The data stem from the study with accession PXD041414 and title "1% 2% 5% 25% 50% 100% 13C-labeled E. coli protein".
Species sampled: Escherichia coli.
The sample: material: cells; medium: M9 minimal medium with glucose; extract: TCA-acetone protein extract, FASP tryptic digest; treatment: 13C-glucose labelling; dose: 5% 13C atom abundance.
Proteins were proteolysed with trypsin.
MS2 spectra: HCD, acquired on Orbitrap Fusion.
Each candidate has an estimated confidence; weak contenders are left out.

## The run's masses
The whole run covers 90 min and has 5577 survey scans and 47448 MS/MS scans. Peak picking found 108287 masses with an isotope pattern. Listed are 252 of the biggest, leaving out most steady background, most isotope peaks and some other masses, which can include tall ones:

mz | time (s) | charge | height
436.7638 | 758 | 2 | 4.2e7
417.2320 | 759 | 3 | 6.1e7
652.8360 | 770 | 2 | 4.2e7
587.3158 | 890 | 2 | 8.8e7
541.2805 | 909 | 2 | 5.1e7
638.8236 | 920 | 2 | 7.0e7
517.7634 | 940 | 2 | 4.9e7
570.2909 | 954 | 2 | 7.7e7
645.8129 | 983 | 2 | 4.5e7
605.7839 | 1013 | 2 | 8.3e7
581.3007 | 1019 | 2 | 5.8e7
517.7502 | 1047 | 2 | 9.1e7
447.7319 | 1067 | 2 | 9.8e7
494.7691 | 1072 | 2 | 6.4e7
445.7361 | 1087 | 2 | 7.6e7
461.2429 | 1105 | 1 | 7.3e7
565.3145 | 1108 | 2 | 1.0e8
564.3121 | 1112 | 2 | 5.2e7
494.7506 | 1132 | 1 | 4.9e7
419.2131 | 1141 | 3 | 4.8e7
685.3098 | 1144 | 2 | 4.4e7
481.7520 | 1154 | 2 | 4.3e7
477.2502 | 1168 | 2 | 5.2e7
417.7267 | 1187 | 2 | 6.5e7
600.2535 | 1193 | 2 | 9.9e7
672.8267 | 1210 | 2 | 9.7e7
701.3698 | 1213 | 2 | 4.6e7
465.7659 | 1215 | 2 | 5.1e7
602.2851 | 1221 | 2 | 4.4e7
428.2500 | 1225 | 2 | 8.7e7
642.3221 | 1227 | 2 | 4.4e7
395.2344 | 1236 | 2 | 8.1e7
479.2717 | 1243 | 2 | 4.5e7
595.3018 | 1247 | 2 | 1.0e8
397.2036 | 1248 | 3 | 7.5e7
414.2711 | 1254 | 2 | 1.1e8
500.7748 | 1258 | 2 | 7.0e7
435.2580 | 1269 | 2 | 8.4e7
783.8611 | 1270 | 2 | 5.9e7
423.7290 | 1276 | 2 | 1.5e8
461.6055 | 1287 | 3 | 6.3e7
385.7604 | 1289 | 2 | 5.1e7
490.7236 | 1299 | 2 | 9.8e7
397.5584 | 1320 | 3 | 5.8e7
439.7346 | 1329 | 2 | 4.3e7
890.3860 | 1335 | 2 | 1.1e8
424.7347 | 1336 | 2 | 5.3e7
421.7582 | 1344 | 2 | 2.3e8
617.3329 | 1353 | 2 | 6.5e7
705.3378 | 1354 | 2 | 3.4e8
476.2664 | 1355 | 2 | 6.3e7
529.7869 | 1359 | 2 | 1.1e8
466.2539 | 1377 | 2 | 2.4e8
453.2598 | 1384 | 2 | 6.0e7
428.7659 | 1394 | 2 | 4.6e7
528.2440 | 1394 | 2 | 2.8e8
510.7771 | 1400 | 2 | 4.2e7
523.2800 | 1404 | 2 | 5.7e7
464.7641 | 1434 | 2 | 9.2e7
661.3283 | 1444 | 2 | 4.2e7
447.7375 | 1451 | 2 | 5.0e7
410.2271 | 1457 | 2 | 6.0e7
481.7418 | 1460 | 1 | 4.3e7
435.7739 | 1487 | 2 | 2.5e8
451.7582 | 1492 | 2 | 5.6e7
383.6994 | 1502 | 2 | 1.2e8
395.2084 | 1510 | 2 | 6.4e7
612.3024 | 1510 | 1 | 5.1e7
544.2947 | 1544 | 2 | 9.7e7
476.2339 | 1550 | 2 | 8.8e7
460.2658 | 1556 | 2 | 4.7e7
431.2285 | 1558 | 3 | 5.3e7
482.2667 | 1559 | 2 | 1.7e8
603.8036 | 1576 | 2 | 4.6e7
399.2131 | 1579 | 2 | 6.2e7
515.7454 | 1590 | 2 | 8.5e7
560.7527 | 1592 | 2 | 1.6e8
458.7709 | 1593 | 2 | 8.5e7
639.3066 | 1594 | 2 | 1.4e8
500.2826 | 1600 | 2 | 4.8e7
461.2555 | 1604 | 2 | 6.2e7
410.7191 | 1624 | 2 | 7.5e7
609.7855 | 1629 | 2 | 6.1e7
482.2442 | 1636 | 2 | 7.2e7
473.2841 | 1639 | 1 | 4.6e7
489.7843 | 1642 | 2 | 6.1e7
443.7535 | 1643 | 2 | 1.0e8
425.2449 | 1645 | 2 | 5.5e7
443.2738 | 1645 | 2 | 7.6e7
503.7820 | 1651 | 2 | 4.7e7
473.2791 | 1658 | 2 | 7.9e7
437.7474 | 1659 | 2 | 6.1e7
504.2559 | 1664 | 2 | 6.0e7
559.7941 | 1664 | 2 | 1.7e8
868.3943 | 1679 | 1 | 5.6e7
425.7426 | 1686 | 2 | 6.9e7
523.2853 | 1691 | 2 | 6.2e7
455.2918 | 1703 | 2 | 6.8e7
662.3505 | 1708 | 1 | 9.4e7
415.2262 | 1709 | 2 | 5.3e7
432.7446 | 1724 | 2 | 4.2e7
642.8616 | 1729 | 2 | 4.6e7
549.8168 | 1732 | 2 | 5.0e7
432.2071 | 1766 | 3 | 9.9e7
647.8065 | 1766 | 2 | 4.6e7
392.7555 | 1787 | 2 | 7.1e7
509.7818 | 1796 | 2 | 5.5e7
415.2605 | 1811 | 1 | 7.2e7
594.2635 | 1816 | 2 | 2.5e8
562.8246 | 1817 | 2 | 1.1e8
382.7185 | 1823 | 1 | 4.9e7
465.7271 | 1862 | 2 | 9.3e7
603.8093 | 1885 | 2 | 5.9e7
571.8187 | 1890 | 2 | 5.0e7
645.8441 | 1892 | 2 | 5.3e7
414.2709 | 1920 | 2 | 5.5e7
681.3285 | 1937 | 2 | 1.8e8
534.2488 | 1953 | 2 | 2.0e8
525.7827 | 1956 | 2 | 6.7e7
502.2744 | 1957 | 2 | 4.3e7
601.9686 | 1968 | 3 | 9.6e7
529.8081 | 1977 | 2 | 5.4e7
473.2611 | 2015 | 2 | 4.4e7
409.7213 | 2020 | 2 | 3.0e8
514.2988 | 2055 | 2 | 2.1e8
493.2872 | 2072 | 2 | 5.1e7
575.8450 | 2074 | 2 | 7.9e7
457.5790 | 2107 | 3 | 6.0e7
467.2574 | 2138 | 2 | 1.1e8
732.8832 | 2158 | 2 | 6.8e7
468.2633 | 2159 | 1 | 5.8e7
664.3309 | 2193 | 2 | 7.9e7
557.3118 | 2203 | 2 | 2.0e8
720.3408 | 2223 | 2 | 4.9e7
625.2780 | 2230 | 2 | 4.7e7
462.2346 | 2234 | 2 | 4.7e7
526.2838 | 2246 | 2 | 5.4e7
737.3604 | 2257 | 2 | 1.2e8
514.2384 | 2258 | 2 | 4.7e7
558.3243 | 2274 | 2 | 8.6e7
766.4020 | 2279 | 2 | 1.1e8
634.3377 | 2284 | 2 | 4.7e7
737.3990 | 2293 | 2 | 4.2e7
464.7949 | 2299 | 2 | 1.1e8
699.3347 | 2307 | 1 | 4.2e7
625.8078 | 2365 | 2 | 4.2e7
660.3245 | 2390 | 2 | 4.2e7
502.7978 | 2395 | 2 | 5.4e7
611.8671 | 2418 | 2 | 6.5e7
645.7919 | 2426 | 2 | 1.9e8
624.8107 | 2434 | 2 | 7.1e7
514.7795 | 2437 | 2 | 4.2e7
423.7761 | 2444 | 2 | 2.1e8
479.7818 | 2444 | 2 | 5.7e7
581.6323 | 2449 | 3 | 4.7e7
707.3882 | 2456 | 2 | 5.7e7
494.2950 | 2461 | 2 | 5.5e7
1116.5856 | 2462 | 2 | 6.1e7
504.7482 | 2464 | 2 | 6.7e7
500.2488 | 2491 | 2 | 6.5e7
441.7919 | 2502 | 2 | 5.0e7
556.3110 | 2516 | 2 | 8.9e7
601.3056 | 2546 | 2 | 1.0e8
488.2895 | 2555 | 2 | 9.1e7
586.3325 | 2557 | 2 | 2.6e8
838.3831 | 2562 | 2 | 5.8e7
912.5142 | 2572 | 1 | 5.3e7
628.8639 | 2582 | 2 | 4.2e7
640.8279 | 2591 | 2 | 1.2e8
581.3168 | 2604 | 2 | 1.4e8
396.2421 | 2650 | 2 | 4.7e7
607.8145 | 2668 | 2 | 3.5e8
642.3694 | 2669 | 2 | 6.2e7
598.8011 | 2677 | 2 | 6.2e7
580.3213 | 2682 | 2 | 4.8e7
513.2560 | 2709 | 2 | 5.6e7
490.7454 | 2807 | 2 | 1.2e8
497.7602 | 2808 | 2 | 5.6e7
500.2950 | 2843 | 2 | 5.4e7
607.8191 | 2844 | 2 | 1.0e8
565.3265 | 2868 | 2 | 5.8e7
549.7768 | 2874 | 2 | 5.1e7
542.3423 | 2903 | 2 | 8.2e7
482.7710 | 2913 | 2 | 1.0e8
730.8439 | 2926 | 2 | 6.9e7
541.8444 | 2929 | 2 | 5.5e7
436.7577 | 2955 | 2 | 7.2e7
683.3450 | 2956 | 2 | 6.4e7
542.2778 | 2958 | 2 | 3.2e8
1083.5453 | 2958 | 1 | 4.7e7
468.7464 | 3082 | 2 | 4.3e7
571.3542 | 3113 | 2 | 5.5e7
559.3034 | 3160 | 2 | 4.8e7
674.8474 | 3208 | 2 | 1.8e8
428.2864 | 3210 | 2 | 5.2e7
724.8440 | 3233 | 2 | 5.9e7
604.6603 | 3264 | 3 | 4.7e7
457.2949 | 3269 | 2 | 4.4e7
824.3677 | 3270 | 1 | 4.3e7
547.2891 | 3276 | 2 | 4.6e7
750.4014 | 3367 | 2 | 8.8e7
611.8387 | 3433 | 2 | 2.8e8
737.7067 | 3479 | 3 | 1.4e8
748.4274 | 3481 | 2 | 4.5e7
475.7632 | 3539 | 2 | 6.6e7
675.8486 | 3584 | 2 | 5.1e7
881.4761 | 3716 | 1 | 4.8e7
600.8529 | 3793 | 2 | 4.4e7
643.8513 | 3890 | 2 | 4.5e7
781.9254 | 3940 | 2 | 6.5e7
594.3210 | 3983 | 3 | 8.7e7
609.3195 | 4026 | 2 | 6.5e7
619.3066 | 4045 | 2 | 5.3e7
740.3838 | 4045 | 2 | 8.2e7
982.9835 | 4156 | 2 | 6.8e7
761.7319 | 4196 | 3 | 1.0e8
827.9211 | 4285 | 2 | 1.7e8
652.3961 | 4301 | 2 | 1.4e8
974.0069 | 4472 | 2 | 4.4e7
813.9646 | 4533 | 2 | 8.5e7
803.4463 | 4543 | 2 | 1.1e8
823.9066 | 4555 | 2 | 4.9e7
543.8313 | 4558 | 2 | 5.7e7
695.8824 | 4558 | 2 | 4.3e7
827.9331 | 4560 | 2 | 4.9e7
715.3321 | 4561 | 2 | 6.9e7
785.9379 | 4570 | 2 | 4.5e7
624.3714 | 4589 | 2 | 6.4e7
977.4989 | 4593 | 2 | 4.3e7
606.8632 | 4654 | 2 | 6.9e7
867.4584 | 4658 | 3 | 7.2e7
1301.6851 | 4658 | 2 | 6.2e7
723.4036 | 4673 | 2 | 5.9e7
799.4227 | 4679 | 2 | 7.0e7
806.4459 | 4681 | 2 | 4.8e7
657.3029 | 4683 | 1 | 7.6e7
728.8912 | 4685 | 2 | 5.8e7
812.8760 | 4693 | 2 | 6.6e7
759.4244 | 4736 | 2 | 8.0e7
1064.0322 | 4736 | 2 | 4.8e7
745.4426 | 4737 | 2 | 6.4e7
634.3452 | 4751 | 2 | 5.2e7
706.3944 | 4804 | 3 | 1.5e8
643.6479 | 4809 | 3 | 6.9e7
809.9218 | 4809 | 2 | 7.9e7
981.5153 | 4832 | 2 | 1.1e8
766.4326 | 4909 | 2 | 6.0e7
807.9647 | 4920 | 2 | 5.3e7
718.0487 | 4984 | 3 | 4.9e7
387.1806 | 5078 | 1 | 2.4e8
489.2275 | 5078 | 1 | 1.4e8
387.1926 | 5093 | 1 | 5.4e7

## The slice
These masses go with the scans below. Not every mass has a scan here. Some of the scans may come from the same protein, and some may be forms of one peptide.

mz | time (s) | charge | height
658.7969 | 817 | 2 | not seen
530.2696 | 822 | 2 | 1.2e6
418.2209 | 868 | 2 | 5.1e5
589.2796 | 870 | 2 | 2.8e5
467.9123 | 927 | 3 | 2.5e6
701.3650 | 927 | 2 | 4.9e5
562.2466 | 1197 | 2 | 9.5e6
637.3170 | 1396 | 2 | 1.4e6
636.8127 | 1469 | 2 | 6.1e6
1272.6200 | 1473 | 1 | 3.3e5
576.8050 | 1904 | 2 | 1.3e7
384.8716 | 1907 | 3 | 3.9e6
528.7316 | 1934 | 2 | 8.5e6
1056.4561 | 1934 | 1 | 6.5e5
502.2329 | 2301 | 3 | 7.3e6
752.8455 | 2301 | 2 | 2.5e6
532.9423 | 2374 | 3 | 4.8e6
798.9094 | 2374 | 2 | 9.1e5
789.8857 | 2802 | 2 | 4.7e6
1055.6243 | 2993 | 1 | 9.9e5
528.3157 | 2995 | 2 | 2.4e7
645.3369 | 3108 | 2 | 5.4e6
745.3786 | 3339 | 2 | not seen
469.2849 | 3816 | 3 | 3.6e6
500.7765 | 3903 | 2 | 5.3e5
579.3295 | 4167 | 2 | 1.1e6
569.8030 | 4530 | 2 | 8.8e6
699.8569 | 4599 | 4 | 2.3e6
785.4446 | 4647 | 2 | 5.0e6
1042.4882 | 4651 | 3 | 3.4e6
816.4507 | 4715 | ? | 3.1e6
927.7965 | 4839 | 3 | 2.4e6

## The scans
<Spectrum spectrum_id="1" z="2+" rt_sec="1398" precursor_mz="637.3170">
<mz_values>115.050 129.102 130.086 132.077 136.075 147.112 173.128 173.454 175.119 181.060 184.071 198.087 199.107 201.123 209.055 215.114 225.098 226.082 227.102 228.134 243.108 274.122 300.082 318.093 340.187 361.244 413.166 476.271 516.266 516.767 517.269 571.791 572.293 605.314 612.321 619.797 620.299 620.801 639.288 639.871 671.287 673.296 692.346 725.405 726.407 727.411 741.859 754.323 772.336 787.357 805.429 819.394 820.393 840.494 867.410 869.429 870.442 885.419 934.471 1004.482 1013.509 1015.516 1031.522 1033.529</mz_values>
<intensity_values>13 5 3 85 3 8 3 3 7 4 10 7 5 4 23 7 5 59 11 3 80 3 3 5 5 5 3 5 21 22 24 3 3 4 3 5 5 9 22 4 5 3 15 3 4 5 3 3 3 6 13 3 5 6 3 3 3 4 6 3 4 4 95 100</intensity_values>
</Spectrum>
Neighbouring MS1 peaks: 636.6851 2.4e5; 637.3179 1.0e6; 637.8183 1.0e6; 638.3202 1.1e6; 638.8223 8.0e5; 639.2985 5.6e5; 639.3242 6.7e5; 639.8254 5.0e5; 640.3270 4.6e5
Fragment matches:
mz,ion
129.102,y1-H2O
130.086,y1-NH3
147.112,y1
173.128,int(LS-CO)
199.107,int(PE-CO)
201.123,int(LS)
215.114,a2
225.098,b2-H2O
226.082,b2-NH3
227.102,int(PE)
243.108,b2
340.187,int(PEL)
361.244,y3
476.271,y4
516.266,y9^2
516.767,y9^2 13C
517.269,y9^2 13C2
605.314,y5
671.287,int(PELSED)
692.346,y6
805.429,y7
934.471,y8
1013.509,y9-H2O
1031.522,y9
Leading candidate: NQPELSEDTIK
Confidence: almost certain, 99%
From: Phosphoenolpyruvate carboxylase (ppc, P00864)

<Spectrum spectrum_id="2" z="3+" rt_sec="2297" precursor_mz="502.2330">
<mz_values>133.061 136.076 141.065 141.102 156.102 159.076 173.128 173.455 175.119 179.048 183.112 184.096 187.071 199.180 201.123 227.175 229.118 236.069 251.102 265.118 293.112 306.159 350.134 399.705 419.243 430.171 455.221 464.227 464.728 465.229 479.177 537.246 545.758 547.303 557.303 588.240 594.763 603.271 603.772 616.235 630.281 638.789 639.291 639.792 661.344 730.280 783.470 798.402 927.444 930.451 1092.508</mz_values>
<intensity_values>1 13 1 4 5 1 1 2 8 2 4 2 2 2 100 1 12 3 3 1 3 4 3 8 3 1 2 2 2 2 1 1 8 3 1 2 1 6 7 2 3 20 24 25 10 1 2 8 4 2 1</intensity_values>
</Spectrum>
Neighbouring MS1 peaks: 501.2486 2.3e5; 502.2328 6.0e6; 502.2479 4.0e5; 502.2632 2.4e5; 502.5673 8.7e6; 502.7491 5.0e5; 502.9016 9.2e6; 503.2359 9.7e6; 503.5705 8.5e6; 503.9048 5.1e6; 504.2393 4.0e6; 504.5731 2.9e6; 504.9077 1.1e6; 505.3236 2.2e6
Fragment matches:
mz,ion
136.076,immonium Y
159.076,int(AD-CO)
175.119,y1
187.071,int(AD)
201.123,a2
229.118,b2
265.118,int(YE-CO)
293.112,int(YE)
306.159,y2
350.134,int(ADY)
399.705,y6^2
419.243,y3
430.171,int(YEH)
455.221,y7-H2O^2
464.227,y7^2
464.728,y7^2 13C
479.177,int(ADYE)
537.246,y8-NH3^2
545.758,y8^2
547.303,y4
594.763,y9-NH3^2
603.271,y9^2
603.772,y9^2 13C
630.281,y10-NH3^2
638.789,y10^2
639.291,y10^2 13C
639.792,y10^2 13C2
661.344,y5
798.402,y6
927.444,y7
Leading candidate: DIADYEHNQLMR
Confidence: almost certain, 99%
From: Phosphoenolpyruvate carboxylase (ppc, P00864)

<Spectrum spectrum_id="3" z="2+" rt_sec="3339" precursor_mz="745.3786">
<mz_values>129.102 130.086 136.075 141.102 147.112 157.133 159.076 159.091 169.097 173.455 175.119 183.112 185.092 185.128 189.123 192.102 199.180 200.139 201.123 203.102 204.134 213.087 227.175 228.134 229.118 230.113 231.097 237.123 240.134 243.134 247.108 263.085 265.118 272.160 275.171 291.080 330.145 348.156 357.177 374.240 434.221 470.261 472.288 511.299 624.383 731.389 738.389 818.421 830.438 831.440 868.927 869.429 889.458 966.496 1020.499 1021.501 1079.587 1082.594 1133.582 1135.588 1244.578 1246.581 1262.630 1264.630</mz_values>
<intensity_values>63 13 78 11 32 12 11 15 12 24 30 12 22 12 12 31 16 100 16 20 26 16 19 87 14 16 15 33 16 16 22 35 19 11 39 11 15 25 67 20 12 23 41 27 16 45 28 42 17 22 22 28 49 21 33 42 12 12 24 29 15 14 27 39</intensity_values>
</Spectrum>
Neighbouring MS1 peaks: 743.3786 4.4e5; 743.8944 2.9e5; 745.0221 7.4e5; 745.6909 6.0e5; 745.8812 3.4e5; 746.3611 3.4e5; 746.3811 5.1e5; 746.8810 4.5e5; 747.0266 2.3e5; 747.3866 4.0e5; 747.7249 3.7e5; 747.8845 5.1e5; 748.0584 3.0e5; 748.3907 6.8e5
Fragment matches:
mz,ion
175.119,y1
200.139,a2
228.134,b2
357.177,b3
434.221,y3
470.261,b4
731.389,y6
818.421,y7
889.458,y8
1020.499,y9
1021.501,y9 13C
1133.582,y10
1262.630,y11
Leading candidate: NIELMASPSIMQR
Confidence: almost certain, 99%
From: Glutathione-binding protein GsiB (gsiB, Q8X6V9)

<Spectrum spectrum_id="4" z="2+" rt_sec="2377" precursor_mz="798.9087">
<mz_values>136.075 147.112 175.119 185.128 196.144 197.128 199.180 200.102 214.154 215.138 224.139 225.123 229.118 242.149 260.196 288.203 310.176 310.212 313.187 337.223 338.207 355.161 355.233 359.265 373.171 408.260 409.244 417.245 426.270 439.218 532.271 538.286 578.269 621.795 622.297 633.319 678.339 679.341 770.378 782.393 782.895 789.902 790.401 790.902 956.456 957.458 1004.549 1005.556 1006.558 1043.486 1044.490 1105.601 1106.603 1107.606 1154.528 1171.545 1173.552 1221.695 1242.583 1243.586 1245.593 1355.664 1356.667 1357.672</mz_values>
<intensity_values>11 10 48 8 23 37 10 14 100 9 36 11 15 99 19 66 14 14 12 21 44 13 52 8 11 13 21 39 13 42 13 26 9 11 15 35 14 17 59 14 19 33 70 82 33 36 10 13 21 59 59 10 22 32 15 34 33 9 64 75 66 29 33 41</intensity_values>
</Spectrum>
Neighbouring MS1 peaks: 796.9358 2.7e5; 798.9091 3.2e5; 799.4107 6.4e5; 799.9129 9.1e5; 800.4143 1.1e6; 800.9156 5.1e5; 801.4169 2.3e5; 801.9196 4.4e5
Fragment matches:
mz,ion
175.119,y1
185.128,int(IA)
200.102,int(AQ)
214.154,a2
224.139,b2-H2O
225.123,b2-NH3
242.149,b2
288.203,y2
313.187,int(IAQ)
337.223,b3-H2O
338.207,b3-NH3
355.233,b3
408.260,b4-H2O
409.244,b4-NH3
417.245,y3
426.270,b4
532.271,y4
621.795,y10^2
622.297,y10^2 13C
633.319,y5
678.339,y11^2
770.378,y6
789.902,precursor-H2O^2
790.401,precursor-NH3^2
790.902,precursor-NH3^2 13C
956.456,y7
957.458,y7 13C
1043.486,y8
1044.490,y8 13C
1154.528,y9-NH3
1171.545,y9
1242.583,y10
1243.586,y10 13C
1355.664,y11
1356.667,y11 13C
1357.672,y11 13C2
Leading candidate: QLIAQSWHTDEIR
Confidence: almost certain, 99%
From: Phosphoenolpyruvate carboxylase (ppc, P00864)

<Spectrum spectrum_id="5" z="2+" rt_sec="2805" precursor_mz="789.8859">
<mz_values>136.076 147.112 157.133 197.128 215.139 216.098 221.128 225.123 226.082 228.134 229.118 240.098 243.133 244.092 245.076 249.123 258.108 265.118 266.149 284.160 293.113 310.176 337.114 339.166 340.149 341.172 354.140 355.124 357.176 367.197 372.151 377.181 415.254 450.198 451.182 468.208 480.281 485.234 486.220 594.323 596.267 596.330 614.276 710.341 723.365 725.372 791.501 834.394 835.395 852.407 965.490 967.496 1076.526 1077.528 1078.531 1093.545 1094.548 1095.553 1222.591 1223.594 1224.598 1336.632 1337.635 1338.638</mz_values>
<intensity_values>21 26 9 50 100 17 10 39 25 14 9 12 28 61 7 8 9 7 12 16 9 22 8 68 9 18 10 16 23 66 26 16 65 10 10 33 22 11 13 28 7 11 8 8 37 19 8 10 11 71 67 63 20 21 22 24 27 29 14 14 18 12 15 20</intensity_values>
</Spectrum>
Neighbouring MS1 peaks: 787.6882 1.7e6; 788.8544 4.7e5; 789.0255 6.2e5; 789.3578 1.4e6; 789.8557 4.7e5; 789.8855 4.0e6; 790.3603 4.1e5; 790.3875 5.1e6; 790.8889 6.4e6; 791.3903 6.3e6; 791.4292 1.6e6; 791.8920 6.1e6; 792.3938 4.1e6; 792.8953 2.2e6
Fragment matches:
mz,ion
136.076,immonium Y
147.112,y1
215.139,a2
216.098,int(NE-CO)
225.123,b2-H2O
226.082,int(NE-H2O)
228.134,int(LN)
240.098,int(EQ-H2O)
243.133,b2
244.092,int(NE)
258.108,int(EQ)
310.176,y2
339.166,b3-H2O
340.149,b3-NH3
354.140,int(NEQ-H2O)
357.176,b3
367.197,y3
372.151,int(NEQ)
468.208,b4-H2O
480.281,y4
485.234,int(LNEQ)
486.220,b4
594.323,y5
596.267,b5-H2O
614.276,b5
723.365,y6
834.394,y7-H2O
835.395,y7-H2O 13C
852.407,y7
965.490,y8
1076.526,y9-NH3
1077.528,y9-NH3 13C
1078.531,y9-NH3 13C2
1093.545,y9
1094.548,y9 13C
1095.553,y9 13C2
1222.591,y10
1223.594,y10 13C
1224.598,y10 13C2
1336.632,y11
1337.635,y11 13C
1338.638,y11 13C2
Leading candidate: ELNEQLEENLGYK
Confidence: almost certain, 99%
From: Phosphoenolpyruvate carboxylase (ppc, P00864)

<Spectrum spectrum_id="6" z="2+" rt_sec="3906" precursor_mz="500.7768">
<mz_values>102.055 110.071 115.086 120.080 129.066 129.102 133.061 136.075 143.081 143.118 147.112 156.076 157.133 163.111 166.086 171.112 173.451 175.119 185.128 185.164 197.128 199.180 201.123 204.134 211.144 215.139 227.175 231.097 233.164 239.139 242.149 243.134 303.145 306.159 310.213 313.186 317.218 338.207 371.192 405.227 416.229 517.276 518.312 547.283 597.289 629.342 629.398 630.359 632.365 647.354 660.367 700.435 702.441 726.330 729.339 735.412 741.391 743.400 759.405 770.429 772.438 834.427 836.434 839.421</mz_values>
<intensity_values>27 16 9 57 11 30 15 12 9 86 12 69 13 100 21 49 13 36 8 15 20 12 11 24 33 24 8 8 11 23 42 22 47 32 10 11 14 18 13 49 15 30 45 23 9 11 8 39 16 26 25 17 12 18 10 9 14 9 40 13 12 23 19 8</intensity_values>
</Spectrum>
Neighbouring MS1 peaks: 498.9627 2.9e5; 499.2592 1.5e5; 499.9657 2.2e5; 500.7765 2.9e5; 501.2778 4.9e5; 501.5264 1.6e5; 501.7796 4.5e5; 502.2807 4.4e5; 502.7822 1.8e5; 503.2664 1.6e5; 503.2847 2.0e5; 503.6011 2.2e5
Fragment matches:
mz,ion
102.055,immonium E
110.071,immonium H
120.080,immonium F
129.066,b2
156.076,y1
242.149,b3
303.145,y2
371.192,b4
416.229,y3
517.276,y4
630.359,y5
741.391,y6-H2O
759.405,y6
Leading candidate: AGIELTLFH
Confidence: almost certain, 99%
From: Phosphoenolpyruvate carboxylase (ppc, P00864)

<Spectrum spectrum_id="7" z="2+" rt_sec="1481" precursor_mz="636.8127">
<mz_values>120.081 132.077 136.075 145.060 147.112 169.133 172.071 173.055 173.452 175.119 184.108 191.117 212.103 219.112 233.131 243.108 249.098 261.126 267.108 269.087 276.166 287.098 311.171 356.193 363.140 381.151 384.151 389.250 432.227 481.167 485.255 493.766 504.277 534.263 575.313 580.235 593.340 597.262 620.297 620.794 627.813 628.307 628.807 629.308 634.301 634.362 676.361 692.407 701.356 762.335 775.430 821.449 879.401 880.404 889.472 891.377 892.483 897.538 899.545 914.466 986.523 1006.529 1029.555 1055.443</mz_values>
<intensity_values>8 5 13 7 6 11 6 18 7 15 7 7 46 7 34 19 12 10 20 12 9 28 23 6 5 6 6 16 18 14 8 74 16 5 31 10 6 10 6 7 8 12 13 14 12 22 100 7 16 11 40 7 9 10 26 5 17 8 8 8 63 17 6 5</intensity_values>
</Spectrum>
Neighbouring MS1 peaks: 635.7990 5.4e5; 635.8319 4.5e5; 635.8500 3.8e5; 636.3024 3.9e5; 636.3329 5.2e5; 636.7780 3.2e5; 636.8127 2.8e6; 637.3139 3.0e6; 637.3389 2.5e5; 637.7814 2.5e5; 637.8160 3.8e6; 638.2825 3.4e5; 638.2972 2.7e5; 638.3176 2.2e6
Fragment matches:
mz,ion
145.060,a2
172.071,int(GN)
173.055,b2
175.119,y1
184.108,int(NP-CO)
212.103,int(NP)
269.087,b3-H2O
276.166,y2
287.098,b3
311.171,int(PNV)
384.151,b4
389.250,y3
481.167,b5-NH3
485.255,y9-NH3^2
493.766,y9^2
504.277,y4
575.313,y5
580.235,b6-NH3
597.262,b6
676.361,y6
775.430,y7
889.472,y8
986.523,y9
Leading candidate: DGNPNVTADITR
Confidence: almost certain, 99%
From: Phosphoenolpyruvate carboxylase (ppc, P00864)

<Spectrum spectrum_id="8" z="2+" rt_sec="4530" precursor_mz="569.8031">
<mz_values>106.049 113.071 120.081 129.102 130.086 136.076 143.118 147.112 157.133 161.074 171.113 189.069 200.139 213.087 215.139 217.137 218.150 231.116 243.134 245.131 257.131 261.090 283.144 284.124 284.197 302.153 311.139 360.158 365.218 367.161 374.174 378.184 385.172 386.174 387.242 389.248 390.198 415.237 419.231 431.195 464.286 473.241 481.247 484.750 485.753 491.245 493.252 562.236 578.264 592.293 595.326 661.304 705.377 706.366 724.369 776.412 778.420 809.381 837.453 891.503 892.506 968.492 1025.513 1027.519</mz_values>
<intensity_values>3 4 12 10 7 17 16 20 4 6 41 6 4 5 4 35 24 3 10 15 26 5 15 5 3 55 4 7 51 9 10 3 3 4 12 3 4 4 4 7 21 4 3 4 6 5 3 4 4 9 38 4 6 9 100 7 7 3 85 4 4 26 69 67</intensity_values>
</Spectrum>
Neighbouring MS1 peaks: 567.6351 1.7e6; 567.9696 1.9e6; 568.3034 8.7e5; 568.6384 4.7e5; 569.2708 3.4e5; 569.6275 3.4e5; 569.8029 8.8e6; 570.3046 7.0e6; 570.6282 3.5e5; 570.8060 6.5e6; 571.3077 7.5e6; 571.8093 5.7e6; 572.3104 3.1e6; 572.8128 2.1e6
Fragment matches:
mz,ion
120.081,immonium F
129.102,y1-H2O
130.086,y1-NH3
143.118,a2
147.112,y1
161.074,int(GM-CO)
171.113,b2
189.069,int(GM)
200.139,y2-H2O
215.139,int(LE-CO)
217.137,int(ML-CO)
218.150,y2
231.116,int(MV)
243.134,int(LE)
245.131,int(ML)
261.090,int(EM)
302.153,b3
360.158,int(EMV)
365.218,y3
374.174,int(MLE)
378.184,int(MVF)
387.242,a4
415.237,b4
419.231,y7^2
431.195,int(GMLE)
464.286,y4
473.241,int(LEMV)
484.750,y8^2
595.326,y5
724.369,y6
837.453,y7
968.492,y8
1025.513,y9
Leading candidate: LGMLEMVFAK
Confidence: almost certain, 99%
From: Phosphoenolpyruvate carboxylase (ppc, P00864)

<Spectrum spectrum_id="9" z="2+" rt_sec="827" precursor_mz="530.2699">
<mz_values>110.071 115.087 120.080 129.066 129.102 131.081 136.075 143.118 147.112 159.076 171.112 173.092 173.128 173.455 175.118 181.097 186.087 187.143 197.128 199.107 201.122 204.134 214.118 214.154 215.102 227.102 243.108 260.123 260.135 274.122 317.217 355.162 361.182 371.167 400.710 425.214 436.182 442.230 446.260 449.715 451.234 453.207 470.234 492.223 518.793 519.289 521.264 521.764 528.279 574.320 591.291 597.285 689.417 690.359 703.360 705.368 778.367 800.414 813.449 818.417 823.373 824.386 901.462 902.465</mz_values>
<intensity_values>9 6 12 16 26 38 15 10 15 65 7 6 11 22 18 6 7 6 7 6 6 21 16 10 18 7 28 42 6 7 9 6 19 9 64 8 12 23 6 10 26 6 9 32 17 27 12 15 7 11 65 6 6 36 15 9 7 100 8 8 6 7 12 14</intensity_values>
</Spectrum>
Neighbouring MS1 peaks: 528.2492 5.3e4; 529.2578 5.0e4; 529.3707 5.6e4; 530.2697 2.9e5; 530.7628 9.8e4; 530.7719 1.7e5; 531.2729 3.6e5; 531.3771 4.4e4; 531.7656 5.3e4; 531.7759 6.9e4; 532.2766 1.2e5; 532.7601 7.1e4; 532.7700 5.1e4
Fragment matches:
mz,ion
129.102,y1-H2O
131.081,a2
143.118,int(LG-CO)
147.112,y1
159.076,b2
171.112,int(LG)
173.092,int(AT)
181.097,int(TP-H2O)
199.107,int(TP)
204.134,y2
227.102,int(PE)
260.123,b3
317.217,y3
355.162,int(PEQ)
400.710,y7^2
442.230,y8-H2O^2
446.260,y4
451.234,y8^2
521.264,precursor-H2O^2
521.764,precursor-H2O^2 13C
574.320,y5
597.285,int(PEQEL)
703.360,y6
800.414,y7
901.462,y8
Leading candidate: SATPEQELGK
Confidence: almost certain, 99%
From: Phosphoenolpyruvate carboxylase (ppc, P00864)

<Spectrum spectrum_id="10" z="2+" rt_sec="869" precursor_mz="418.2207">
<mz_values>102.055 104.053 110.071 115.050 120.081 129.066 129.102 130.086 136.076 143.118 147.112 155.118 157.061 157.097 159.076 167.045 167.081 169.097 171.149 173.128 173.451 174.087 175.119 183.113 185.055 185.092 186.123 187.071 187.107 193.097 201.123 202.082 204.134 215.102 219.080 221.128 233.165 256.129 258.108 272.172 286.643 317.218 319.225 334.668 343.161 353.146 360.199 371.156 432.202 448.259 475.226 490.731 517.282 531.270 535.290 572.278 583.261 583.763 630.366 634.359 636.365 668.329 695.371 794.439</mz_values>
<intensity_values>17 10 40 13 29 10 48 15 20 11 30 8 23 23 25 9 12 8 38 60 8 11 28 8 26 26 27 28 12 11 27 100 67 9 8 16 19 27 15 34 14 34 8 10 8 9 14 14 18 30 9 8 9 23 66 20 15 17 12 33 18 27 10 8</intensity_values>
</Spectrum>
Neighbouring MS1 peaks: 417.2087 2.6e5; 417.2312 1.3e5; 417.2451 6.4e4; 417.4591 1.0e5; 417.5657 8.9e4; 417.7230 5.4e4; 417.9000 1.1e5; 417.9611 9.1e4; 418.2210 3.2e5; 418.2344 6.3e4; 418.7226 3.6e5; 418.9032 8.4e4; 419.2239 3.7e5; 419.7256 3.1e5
Fragment matches:
mz,ion
104.053,immonium M
129.102,y1-H2O
130.086,y1-NH3
147.112,y1
174.087,a2
185.055,b2-NH3
186.123,y2-H2O
187.107,y2-NH3
202.082,b2
204.134,y2
317.218,y3
371.156,b4-NH3
448.259,y4
517.282,y5-H2O
535.290,y5
634.359,y6
Leading candidate: SNVSMLGK
Confidence: almost certain, 99%
From: Phosphoenolpyruvate carboxylase (ppc, P00864)

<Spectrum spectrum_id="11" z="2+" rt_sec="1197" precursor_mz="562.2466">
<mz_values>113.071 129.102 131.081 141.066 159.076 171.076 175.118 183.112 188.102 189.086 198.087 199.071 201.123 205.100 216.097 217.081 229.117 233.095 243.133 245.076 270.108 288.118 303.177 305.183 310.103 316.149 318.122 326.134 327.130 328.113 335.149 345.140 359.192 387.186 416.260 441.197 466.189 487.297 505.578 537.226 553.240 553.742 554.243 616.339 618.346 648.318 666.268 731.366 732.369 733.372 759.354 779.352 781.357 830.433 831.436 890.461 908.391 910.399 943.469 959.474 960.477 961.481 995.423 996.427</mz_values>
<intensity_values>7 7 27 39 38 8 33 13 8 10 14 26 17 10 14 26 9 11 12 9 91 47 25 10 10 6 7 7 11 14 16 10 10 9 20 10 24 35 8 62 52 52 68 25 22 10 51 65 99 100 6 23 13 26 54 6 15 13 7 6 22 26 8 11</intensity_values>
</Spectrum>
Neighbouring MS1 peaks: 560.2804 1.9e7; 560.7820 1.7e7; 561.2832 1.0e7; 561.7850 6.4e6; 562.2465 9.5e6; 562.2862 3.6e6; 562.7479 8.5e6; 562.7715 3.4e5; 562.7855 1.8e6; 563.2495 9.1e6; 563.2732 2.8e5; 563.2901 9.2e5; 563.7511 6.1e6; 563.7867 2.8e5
Fragment matches:
mz,ion
175.118,y1
188.102,a2
198.087,b2-H2O
199.071,b2-NH3
216.097,b2
318.122,y2-NH3
327.130,b3-H2O
328.113,b3-NH3
335.149,y2
345.140,b3
441.197,b4-NH3
466.189,y3
537.226,y4
553.240,precursor-H2O^2
553.742,precursor-H2O^2 13C
554.243,precursor-H2O^2 13C2
666.268,y5
779.352,y6
908.391,y7
995.423,y8
Leading candidate: QSELEAMC(cam)R
Confidence: almost certain, 99%
From: Phosphoenolpyruvate carboxylase (ppc, P00864)

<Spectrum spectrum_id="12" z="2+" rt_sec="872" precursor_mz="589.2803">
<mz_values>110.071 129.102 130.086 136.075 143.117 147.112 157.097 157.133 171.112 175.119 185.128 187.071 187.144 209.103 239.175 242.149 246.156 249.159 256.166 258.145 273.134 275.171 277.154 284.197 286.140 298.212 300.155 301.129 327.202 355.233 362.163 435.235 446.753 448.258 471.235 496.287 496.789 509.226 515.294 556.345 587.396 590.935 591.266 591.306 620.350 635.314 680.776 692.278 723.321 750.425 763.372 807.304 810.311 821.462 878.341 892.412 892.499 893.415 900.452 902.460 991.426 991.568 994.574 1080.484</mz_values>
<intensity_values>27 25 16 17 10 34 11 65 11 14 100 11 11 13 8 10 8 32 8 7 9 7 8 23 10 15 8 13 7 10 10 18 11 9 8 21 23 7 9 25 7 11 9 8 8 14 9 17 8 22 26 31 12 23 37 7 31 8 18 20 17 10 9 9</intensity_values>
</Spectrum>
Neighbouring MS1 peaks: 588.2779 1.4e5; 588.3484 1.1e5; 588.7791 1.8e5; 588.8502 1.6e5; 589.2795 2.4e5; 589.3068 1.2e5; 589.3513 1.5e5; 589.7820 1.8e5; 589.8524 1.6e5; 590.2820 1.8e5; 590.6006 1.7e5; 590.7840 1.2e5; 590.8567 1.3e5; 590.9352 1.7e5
Fragment matches:
mz,ion
129.102,a2
136.075,immonium Y
157.097,b2
175.119,y1
258.145,a3
286.140,b3
435.235,y3
635.314,y5
763.372,y7
892.412,y8
Leading candidate: VGEEGAAEPYR
Confidence: more likely than not, 75%
From: Phosphoenolpyruvate carboxylase (ppc, P00864), if the peptide is right

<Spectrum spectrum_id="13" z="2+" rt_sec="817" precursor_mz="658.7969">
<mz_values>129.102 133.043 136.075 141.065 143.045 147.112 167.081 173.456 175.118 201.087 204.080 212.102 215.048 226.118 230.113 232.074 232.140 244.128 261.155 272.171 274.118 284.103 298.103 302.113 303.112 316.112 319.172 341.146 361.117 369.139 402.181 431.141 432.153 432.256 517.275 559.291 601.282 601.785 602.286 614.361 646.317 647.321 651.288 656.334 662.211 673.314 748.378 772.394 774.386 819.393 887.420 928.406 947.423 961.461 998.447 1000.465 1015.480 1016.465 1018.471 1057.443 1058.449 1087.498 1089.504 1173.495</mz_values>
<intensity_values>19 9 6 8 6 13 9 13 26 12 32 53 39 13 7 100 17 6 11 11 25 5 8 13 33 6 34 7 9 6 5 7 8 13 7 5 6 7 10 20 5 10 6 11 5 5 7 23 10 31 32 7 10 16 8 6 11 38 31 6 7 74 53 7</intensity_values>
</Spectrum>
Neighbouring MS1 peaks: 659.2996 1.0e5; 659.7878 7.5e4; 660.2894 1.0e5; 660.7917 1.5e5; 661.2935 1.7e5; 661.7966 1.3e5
Fragment matches:
mz,ion
129.102,y1-H2O
147.112,y1
244.128,y2-NH3
261.155,y2
274.118,a2
284.103,b2-H2O
302.113,b2
601.282,y10^2
601.785,y10^2 13C
602.286,y10^2 13C2
673.314,y6
998.447,y9-NH3
1015.480,y9
Leading candidate: DWADRPGEENK
Confidence: highly likely, 90%
From: Multidrug efflux pump subunit AcrB (acrB, P31224)
Probably co-isolated: AC(cam)AEDDPQLSGR [z=2] - y1 175.118, b2 232.074, y2 232.140, b3 303.112, y3 319.172, b4 432.153, y4 432.256, b6 662.211, y7 772.394, y8 887.420, y9 1016.465, y10 1087.498

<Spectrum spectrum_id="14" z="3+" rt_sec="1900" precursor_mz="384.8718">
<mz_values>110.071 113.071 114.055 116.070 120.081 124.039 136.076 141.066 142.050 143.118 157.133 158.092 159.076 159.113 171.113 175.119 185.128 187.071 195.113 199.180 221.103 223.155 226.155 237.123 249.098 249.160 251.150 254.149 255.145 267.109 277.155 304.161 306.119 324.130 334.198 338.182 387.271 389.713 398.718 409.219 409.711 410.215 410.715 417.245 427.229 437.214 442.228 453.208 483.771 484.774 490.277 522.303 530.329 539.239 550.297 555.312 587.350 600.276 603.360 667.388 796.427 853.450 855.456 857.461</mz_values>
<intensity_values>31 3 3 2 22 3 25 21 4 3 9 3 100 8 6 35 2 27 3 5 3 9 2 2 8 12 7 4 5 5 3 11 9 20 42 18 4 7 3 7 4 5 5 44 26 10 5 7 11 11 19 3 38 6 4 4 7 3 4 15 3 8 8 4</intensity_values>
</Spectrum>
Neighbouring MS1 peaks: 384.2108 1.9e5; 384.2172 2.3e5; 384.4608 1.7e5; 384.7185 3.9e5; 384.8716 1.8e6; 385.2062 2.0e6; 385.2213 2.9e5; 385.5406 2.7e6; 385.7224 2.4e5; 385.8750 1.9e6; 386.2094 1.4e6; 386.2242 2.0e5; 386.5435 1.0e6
Fragment matches:
mz,ion
110.071,immonium H
143.118,int(LG-CO)
157.133,int(AL-CO)
158.092,y1-NH3
159.076,a2
171.113,int(LG)
175.119,y1
185.128,int(AL)
187.071,b2
223.155,int(HI-CO)
249.098,int(EH-H2O)
251.150,int(HI)
267.109,int(EH)
304.161,y2
306.119,int(GEH-H2O)
324.130,int(GEH)
334.198,y5^2
389.713,y6-H2O^2
398.718,y6^2
417.245,y3
427.229,y7^2
437.214,int(LGEH)
483.771,y8^2
530.329,y4
667.388,y5
796.427,y6
853.450,y7
Leading candidate: DALGEHILER
Confidence: almost certain, 99%
From: Phosphoenolpyruvate carboxylase (ppc, P00864)

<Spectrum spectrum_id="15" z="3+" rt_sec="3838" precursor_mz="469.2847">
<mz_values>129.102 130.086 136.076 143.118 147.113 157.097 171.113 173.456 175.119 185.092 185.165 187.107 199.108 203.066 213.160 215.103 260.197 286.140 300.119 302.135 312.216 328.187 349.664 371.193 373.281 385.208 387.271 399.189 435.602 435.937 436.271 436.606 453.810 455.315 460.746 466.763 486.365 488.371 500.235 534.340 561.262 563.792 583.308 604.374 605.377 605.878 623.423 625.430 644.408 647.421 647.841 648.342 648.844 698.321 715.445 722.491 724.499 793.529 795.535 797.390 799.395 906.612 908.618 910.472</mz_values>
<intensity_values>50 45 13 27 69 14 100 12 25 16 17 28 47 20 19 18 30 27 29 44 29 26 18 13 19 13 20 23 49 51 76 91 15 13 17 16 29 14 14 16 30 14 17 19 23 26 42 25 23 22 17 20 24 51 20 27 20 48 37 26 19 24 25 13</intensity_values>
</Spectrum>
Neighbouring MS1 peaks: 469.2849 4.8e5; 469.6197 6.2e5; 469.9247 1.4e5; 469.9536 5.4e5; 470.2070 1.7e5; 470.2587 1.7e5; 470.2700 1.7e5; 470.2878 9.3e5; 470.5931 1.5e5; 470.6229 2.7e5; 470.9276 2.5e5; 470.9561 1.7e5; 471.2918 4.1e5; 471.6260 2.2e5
Fragment matches:
mz,ion
129.102,y1-H2O
130.086,y1-NH3
147.113,y1
171.113,a2
199.108,b2
260.197,y2
286.140,b3
300.119,int(PSD)
302.135,int(SDV)
312.216,y5^2
328.187,int(DVL)
373.281,y3
399.189,int(PSDV)
435.602,y12^3
435.937,y12^3 13C
436.271,y12^3 13C2
436.606,y12^3 13C3
453.810,y8^2
460.746,b9^2
486.365,y4
500.235,b5
583.308,int(PSDVLA)
604.374,y11^2
623.423,y5
722.491,y6
793.529,y7
906.612,y8
Leading candidate: TPSDVLAVHLLLK
Confidence: almost certain, 99%
From: Phosphoenolpyruvate carboxylase (ppc, P00864)

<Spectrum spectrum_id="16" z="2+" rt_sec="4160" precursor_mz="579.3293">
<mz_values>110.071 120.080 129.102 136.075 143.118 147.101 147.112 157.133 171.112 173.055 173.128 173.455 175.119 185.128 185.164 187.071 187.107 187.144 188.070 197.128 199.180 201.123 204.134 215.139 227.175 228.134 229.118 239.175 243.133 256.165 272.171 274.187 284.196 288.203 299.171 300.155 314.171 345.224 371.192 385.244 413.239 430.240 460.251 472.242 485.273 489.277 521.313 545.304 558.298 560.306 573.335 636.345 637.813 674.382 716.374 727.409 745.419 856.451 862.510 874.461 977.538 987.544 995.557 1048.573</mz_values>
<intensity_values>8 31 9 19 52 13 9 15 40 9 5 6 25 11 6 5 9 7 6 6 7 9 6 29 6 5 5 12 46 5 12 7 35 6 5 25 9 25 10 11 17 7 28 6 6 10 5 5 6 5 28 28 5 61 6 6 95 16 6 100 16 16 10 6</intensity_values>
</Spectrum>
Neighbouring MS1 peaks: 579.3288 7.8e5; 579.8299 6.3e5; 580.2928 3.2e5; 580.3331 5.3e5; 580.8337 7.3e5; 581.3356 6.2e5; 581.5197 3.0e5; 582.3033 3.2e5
Fragment matches:
mz,ion
143.118,a2
171.112,b2
175.119,y1
187.071,int(DA)
187.144,int(TL-CO)
197.128,int(TL-H2O)
199.180,int(LI-CO)
201.123,int(LD-CO)
215.139,int(TL)
227.175,int(LI)
229.118,int(LD)
243.133,int(IE)
274.187,y2
284.196,b3
300.155,int(LDA)
314.171,int(IEA)
345.224,y3
385.244,a4
413.239,b4
460.251,y4
485.273,y9-H2O^2
573.335,y5
674.382,y6
727.409,y7-H2O
745.419,y7
856.451,y8-H2O
874.461,y8
987.544,y9
Leading candidate: GLIEATLDAVR
Confidence: almost certain, 99%
From: Multidrug efflux pump subunit AcrB (acrB, P31224)

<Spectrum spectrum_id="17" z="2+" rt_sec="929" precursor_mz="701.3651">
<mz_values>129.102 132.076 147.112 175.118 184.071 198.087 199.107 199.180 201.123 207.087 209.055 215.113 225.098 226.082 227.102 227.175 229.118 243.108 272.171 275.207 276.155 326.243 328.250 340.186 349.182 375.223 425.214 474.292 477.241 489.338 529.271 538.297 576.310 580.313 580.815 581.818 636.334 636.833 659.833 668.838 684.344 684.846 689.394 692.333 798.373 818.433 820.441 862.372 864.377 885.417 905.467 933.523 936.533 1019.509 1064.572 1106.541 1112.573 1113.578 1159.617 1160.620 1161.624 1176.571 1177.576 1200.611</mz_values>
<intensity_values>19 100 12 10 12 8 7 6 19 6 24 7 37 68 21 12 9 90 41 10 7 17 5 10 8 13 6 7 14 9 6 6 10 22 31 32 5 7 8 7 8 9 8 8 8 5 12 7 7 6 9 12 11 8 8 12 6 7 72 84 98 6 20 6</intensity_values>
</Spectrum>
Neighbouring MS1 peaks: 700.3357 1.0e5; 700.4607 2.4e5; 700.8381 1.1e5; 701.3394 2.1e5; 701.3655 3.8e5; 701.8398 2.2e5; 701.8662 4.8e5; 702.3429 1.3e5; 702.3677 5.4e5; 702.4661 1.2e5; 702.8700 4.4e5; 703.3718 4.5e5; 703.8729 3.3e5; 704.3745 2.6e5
Relative to scan 1, the neutral mass is about 128.10 Da heavier. The peaks in common include scan 1's b2 and y1. Shifted by that mass, divided by the ion's charge: scan 1's y3 to 489.338 (y4 here), y6 to 820.441 (y7 here), y7 to 933.523 (y8 here), y9 to 1159.617 (y10 here), y9^2 to 580.313 (y10^2 here).
Fragment matches:
mz,ion
129.102,y1-H2O
147.112,y1
215.113,a2
225.098,b2-H2O
226.082,b2-NH3
243.108,b2
275.207,y2
340.186,int(PEL)
489.338,y4
580.313,y10^2
580.815,y10^2 13C
820.441,y7
933.523,y8
1159.617,y10
1160.620,y10 13C
1161.624,y10 13C2
Leading candidate: NQPELSEDTIKK
Confidence: almost certain, 99%
From: Phosphoenolpyruvate carboxylase (ppc, P00864)

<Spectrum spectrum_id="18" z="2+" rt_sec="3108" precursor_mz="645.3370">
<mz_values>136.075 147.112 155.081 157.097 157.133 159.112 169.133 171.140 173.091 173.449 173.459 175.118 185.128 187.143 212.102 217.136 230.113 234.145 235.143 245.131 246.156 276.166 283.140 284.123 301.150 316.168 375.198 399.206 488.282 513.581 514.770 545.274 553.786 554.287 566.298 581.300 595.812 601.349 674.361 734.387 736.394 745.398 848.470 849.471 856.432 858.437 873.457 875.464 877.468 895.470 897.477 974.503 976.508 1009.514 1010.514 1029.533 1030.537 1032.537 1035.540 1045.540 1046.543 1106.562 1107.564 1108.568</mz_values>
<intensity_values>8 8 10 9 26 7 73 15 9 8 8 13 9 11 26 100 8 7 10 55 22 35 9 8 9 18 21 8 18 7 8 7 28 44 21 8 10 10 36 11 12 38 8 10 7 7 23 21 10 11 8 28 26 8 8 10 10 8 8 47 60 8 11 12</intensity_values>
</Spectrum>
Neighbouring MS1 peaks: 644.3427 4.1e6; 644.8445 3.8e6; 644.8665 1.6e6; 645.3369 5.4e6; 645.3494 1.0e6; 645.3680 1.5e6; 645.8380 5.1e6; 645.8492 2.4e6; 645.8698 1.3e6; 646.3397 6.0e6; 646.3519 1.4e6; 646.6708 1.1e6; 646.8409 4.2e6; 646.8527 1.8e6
Fragment matches:
mz,ion
175.118,y1
217.136,a2
245.131,b2
246.156,y2
283.140,int(ATQ-H2O)
301.150,int(ATQ)
316.168,b3
375.198,y3
399.206,b4-H2O
488.282,y4
545.274,b5
674.361,y5
745.398,y6
856.432,y7-NH3
873.457,y7
974.503,y8
1045.540,y9
1046.543,y9 13C
Leading candidate: LMATQAWLEAR
Confidence: almost certain, 99%
From: Phosphoenolpyruvate carboxylase (ppc, P00864)

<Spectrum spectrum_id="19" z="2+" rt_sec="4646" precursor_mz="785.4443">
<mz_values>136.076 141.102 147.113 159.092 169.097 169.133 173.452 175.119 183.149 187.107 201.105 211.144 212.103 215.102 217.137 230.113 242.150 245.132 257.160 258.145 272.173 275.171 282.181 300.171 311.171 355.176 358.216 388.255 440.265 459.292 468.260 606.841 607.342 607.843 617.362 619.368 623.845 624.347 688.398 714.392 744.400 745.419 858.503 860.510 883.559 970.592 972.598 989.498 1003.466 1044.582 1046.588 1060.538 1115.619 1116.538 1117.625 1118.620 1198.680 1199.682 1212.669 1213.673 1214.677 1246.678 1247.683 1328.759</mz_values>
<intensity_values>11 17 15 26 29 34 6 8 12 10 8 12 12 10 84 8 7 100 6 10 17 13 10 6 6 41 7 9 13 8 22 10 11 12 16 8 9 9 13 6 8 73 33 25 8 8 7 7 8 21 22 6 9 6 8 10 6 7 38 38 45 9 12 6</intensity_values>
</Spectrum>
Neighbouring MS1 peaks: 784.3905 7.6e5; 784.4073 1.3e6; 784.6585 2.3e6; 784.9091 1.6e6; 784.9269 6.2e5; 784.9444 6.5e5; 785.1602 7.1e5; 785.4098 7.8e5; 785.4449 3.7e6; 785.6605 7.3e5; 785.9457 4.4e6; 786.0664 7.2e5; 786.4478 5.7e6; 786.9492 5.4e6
Fragment matches:
mz,ion
141.102,int(PA-CO)
147.113,y1
159.092,immonium W
169.097,int(PA)
183.149,int(LP-CO)
211.144,int(LP)
212.103,int(AGT-H2O)
217.137,a2
230.113,int(AGT)
242.150,int(LQ)
245.132,b2
257.160,y2-H2O
258.145,y2-NH3
272.173,int(WL-CO)
275.171,y2
282.181,int(LPA)
300.171,int(WL)
355.176,int(PAW)
358.216,b3
388.255,y3
459.292,y4
468.260,int(LPAW)
606.841,y12^2
607.342,y12^2 13C
607.843,y12^2 13C2
617.362,y6
688.398,y7
745.419,y8
858.503,y9
1044.582,y10
1115.619,y11
1212.669,y12
1213.673,y12 13C
1214.677,y12 13C2
Leading candidate: LMLPAWLGAGTALQK
Confidence: almost certain, 99%
From: Phosphoenolpyruvate carboxylase (ppc, P00864)

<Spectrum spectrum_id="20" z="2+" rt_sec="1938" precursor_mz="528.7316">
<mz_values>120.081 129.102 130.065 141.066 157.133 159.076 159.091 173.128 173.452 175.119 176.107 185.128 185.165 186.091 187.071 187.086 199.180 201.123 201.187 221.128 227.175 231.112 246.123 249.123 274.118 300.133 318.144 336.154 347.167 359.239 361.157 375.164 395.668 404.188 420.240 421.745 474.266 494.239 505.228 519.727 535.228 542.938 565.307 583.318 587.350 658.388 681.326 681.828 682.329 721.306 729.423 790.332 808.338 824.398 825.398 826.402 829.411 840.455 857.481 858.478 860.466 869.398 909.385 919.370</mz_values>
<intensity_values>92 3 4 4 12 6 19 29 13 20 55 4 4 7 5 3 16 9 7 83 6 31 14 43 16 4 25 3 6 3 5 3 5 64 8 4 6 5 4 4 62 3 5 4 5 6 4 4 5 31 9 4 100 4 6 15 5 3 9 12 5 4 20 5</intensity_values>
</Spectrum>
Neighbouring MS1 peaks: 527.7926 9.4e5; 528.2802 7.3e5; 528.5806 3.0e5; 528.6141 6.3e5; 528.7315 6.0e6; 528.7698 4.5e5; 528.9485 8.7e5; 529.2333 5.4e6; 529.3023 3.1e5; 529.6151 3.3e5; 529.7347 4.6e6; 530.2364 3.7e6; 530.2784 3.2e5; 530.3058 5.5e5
Fragment matches:
mz,ion
120.081,immonium F
159.091,immonium W
175.119,y1
221.128,a2
231.112,b2-H2O
246.123,int(SW-CO)
249.123,b2
274.118,int(SW)
318.144,b3-H2O
336.154,b3
347.167,y3
361.157,y6^2
375.164,int(TSW)
395.668,y7-H2O^2
404.188,y4
519.727,precursor-H2O^2
535.228,y5
721.306,y6
790.332,y7-H2O
808.338,y7
909.385,y8
Leading candidate: FTSWMGGDR
Confidence: almost certain, 99%
From: Phosphoenolpyruvate carboxylase (ppc, P00864)
Probably co-isolated: TVQAALDIAR [z=2] - b2 201.123, y3 359.239, y4 474.266, y5 587.350, y6 658.388, y7 729.423, y8 857.481

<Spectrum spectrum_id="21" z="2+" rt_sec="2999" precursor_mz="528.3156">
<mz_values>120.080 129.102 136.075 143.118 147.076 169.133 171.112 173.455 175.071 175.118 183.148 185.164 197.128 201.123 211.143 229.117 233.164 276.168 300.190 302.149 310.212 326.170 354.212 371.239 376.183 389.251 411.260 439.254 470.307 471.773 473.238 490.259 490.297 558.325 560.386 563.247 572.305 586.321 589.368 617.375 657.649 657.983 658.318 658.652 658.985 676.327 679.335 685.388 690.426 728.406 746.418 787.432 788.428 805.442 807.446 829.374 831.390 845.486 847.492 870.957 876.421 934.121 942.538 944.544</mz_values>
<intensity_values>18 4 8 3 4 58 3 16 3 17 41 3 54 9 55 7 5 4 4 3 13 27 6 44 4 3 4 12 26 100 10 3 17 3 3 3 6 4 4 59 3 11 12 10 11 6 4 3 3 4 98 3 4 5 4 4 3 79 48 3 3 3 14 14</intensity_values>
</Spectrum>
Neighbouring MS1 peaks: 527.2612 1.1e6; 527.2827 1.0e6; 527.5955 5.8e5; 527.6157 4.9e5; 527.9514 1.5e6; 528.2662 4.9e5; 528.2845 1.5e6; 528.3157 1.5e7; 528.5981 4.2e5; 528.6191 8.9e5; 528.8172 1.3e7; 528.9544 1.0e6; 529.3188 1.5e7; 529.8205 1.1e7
Fragment matches:
mz,ion
120.080,immonium F
169.133,int(PV-CO)
175.118,y1
183.148,a2
197.128,int(PV)
201.123,int(VE-CO)
211.143,b2
229.117,int(VE)
310.212,b3
326.170,int(PVE)
354.212,y3-NH3
371.239,y3
376.183,int(VEF)
411.260,a4
439.254,b4
470.307,y4
471.773,y8^2
473.238,int(PVEF)
558.325,a5
572.305,int(PVEFV)
586.321,b5
617.375,y5
685.388,b6
728.406,y6-H2O
746.418,y6
845.486,y7
942.538,y8
Leading candidate: LPVEFVPVR
Confidence: almost certain, 99%
From: Phosphoenolpyruvate carboxylase (ppc, P00864)

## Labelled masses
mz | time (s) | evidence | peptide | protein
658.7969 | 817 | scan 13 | DWADRPGEENK | acrB
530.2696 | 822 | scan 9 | SATPEQELGK | ppc
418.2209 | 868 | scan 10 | SNVSMLGK | ppc
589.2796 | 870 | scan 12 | VGEEGAAEPYR (uncertain) | ppc, if the peptide is right
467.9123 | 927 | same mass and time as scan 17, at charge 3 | NQPELSEDTIKK | ppc
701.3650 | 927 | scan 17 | NQPELSEDTIKK | ppc
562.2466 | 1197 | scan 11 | QSELEAMC(cam)R | ppc
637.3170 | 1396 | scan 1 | NQPELSEDTIK | ppc
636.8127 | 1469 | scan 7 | DGNPNVTADITR | ppc
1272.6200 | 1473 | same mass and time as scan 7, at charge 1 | DGNPNVTADITR | ppc
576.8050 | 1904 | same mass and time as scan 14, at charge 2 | DALGEHILER | ppc
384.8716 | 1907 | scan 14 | DALGEHILER | ppc
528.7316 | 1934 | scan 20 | FTSWMGGDR | ppc
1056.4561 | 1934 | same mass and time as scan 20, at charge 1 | FTSWMGGDR | ppc
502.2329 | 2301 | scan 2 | DIADYEHNQLMR | ppc
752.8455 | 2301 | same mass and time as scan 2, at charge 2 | DIADYEHNQLMR | ppc
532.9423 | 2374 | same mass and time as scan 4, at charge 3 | QLIAQSWHTDEIR | ppc
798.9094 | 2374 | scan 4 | QLIAQSWHTDEIR | ppc
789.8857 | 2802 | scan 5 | ELNEQLEENLGYK | ppc
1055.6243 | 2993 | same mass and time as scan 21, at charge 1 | LPVEFVPVR | ppc
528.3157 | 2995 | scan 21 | LPVEFVPVR | ppc
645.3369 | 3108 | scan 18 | LMATQAWLEAR | ppc
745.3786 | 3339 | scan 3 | NIELMASPSIMQR | gsiB
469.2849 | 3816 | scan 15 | TPSDVLAVHLLLK | ppc
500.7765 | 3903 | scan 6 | AGIELTLFH | ppc
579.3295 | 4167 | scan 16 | GLIEATLDAVR | acrB
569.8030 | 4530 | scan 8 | LGMLEMVFAK | ppc
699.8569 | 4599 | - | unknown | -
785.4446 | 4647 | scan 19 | LMLPAWLGAGTALQK | ppc
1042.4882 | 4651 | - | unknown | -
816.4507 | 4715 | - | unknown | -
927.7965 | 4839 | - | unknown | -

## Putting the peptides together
- Scans 1, 2, 4, 5, 6, 7, 8, 9, 10, 11, 14, 15, 17, 18, 19, 20 and 21: 17 peptides of Phosphoenolpyruvate carboxylase (ppc, P00864). These scans cover residues 10-17, 25-34, 113-124, 165-176, 180-192, 223-265, 323-333, 479-491, 571-579, 684-693, 726-740, 747-755 and 764-773 of its 883 residues. Scan 12 may belong here too.
- Scans 13 and 16: 2 peptides of Multidrug efflux pump subunit AcrB (acrB, P31224). These scans cover residues 633-643 and 959-969 of its 1049 residues.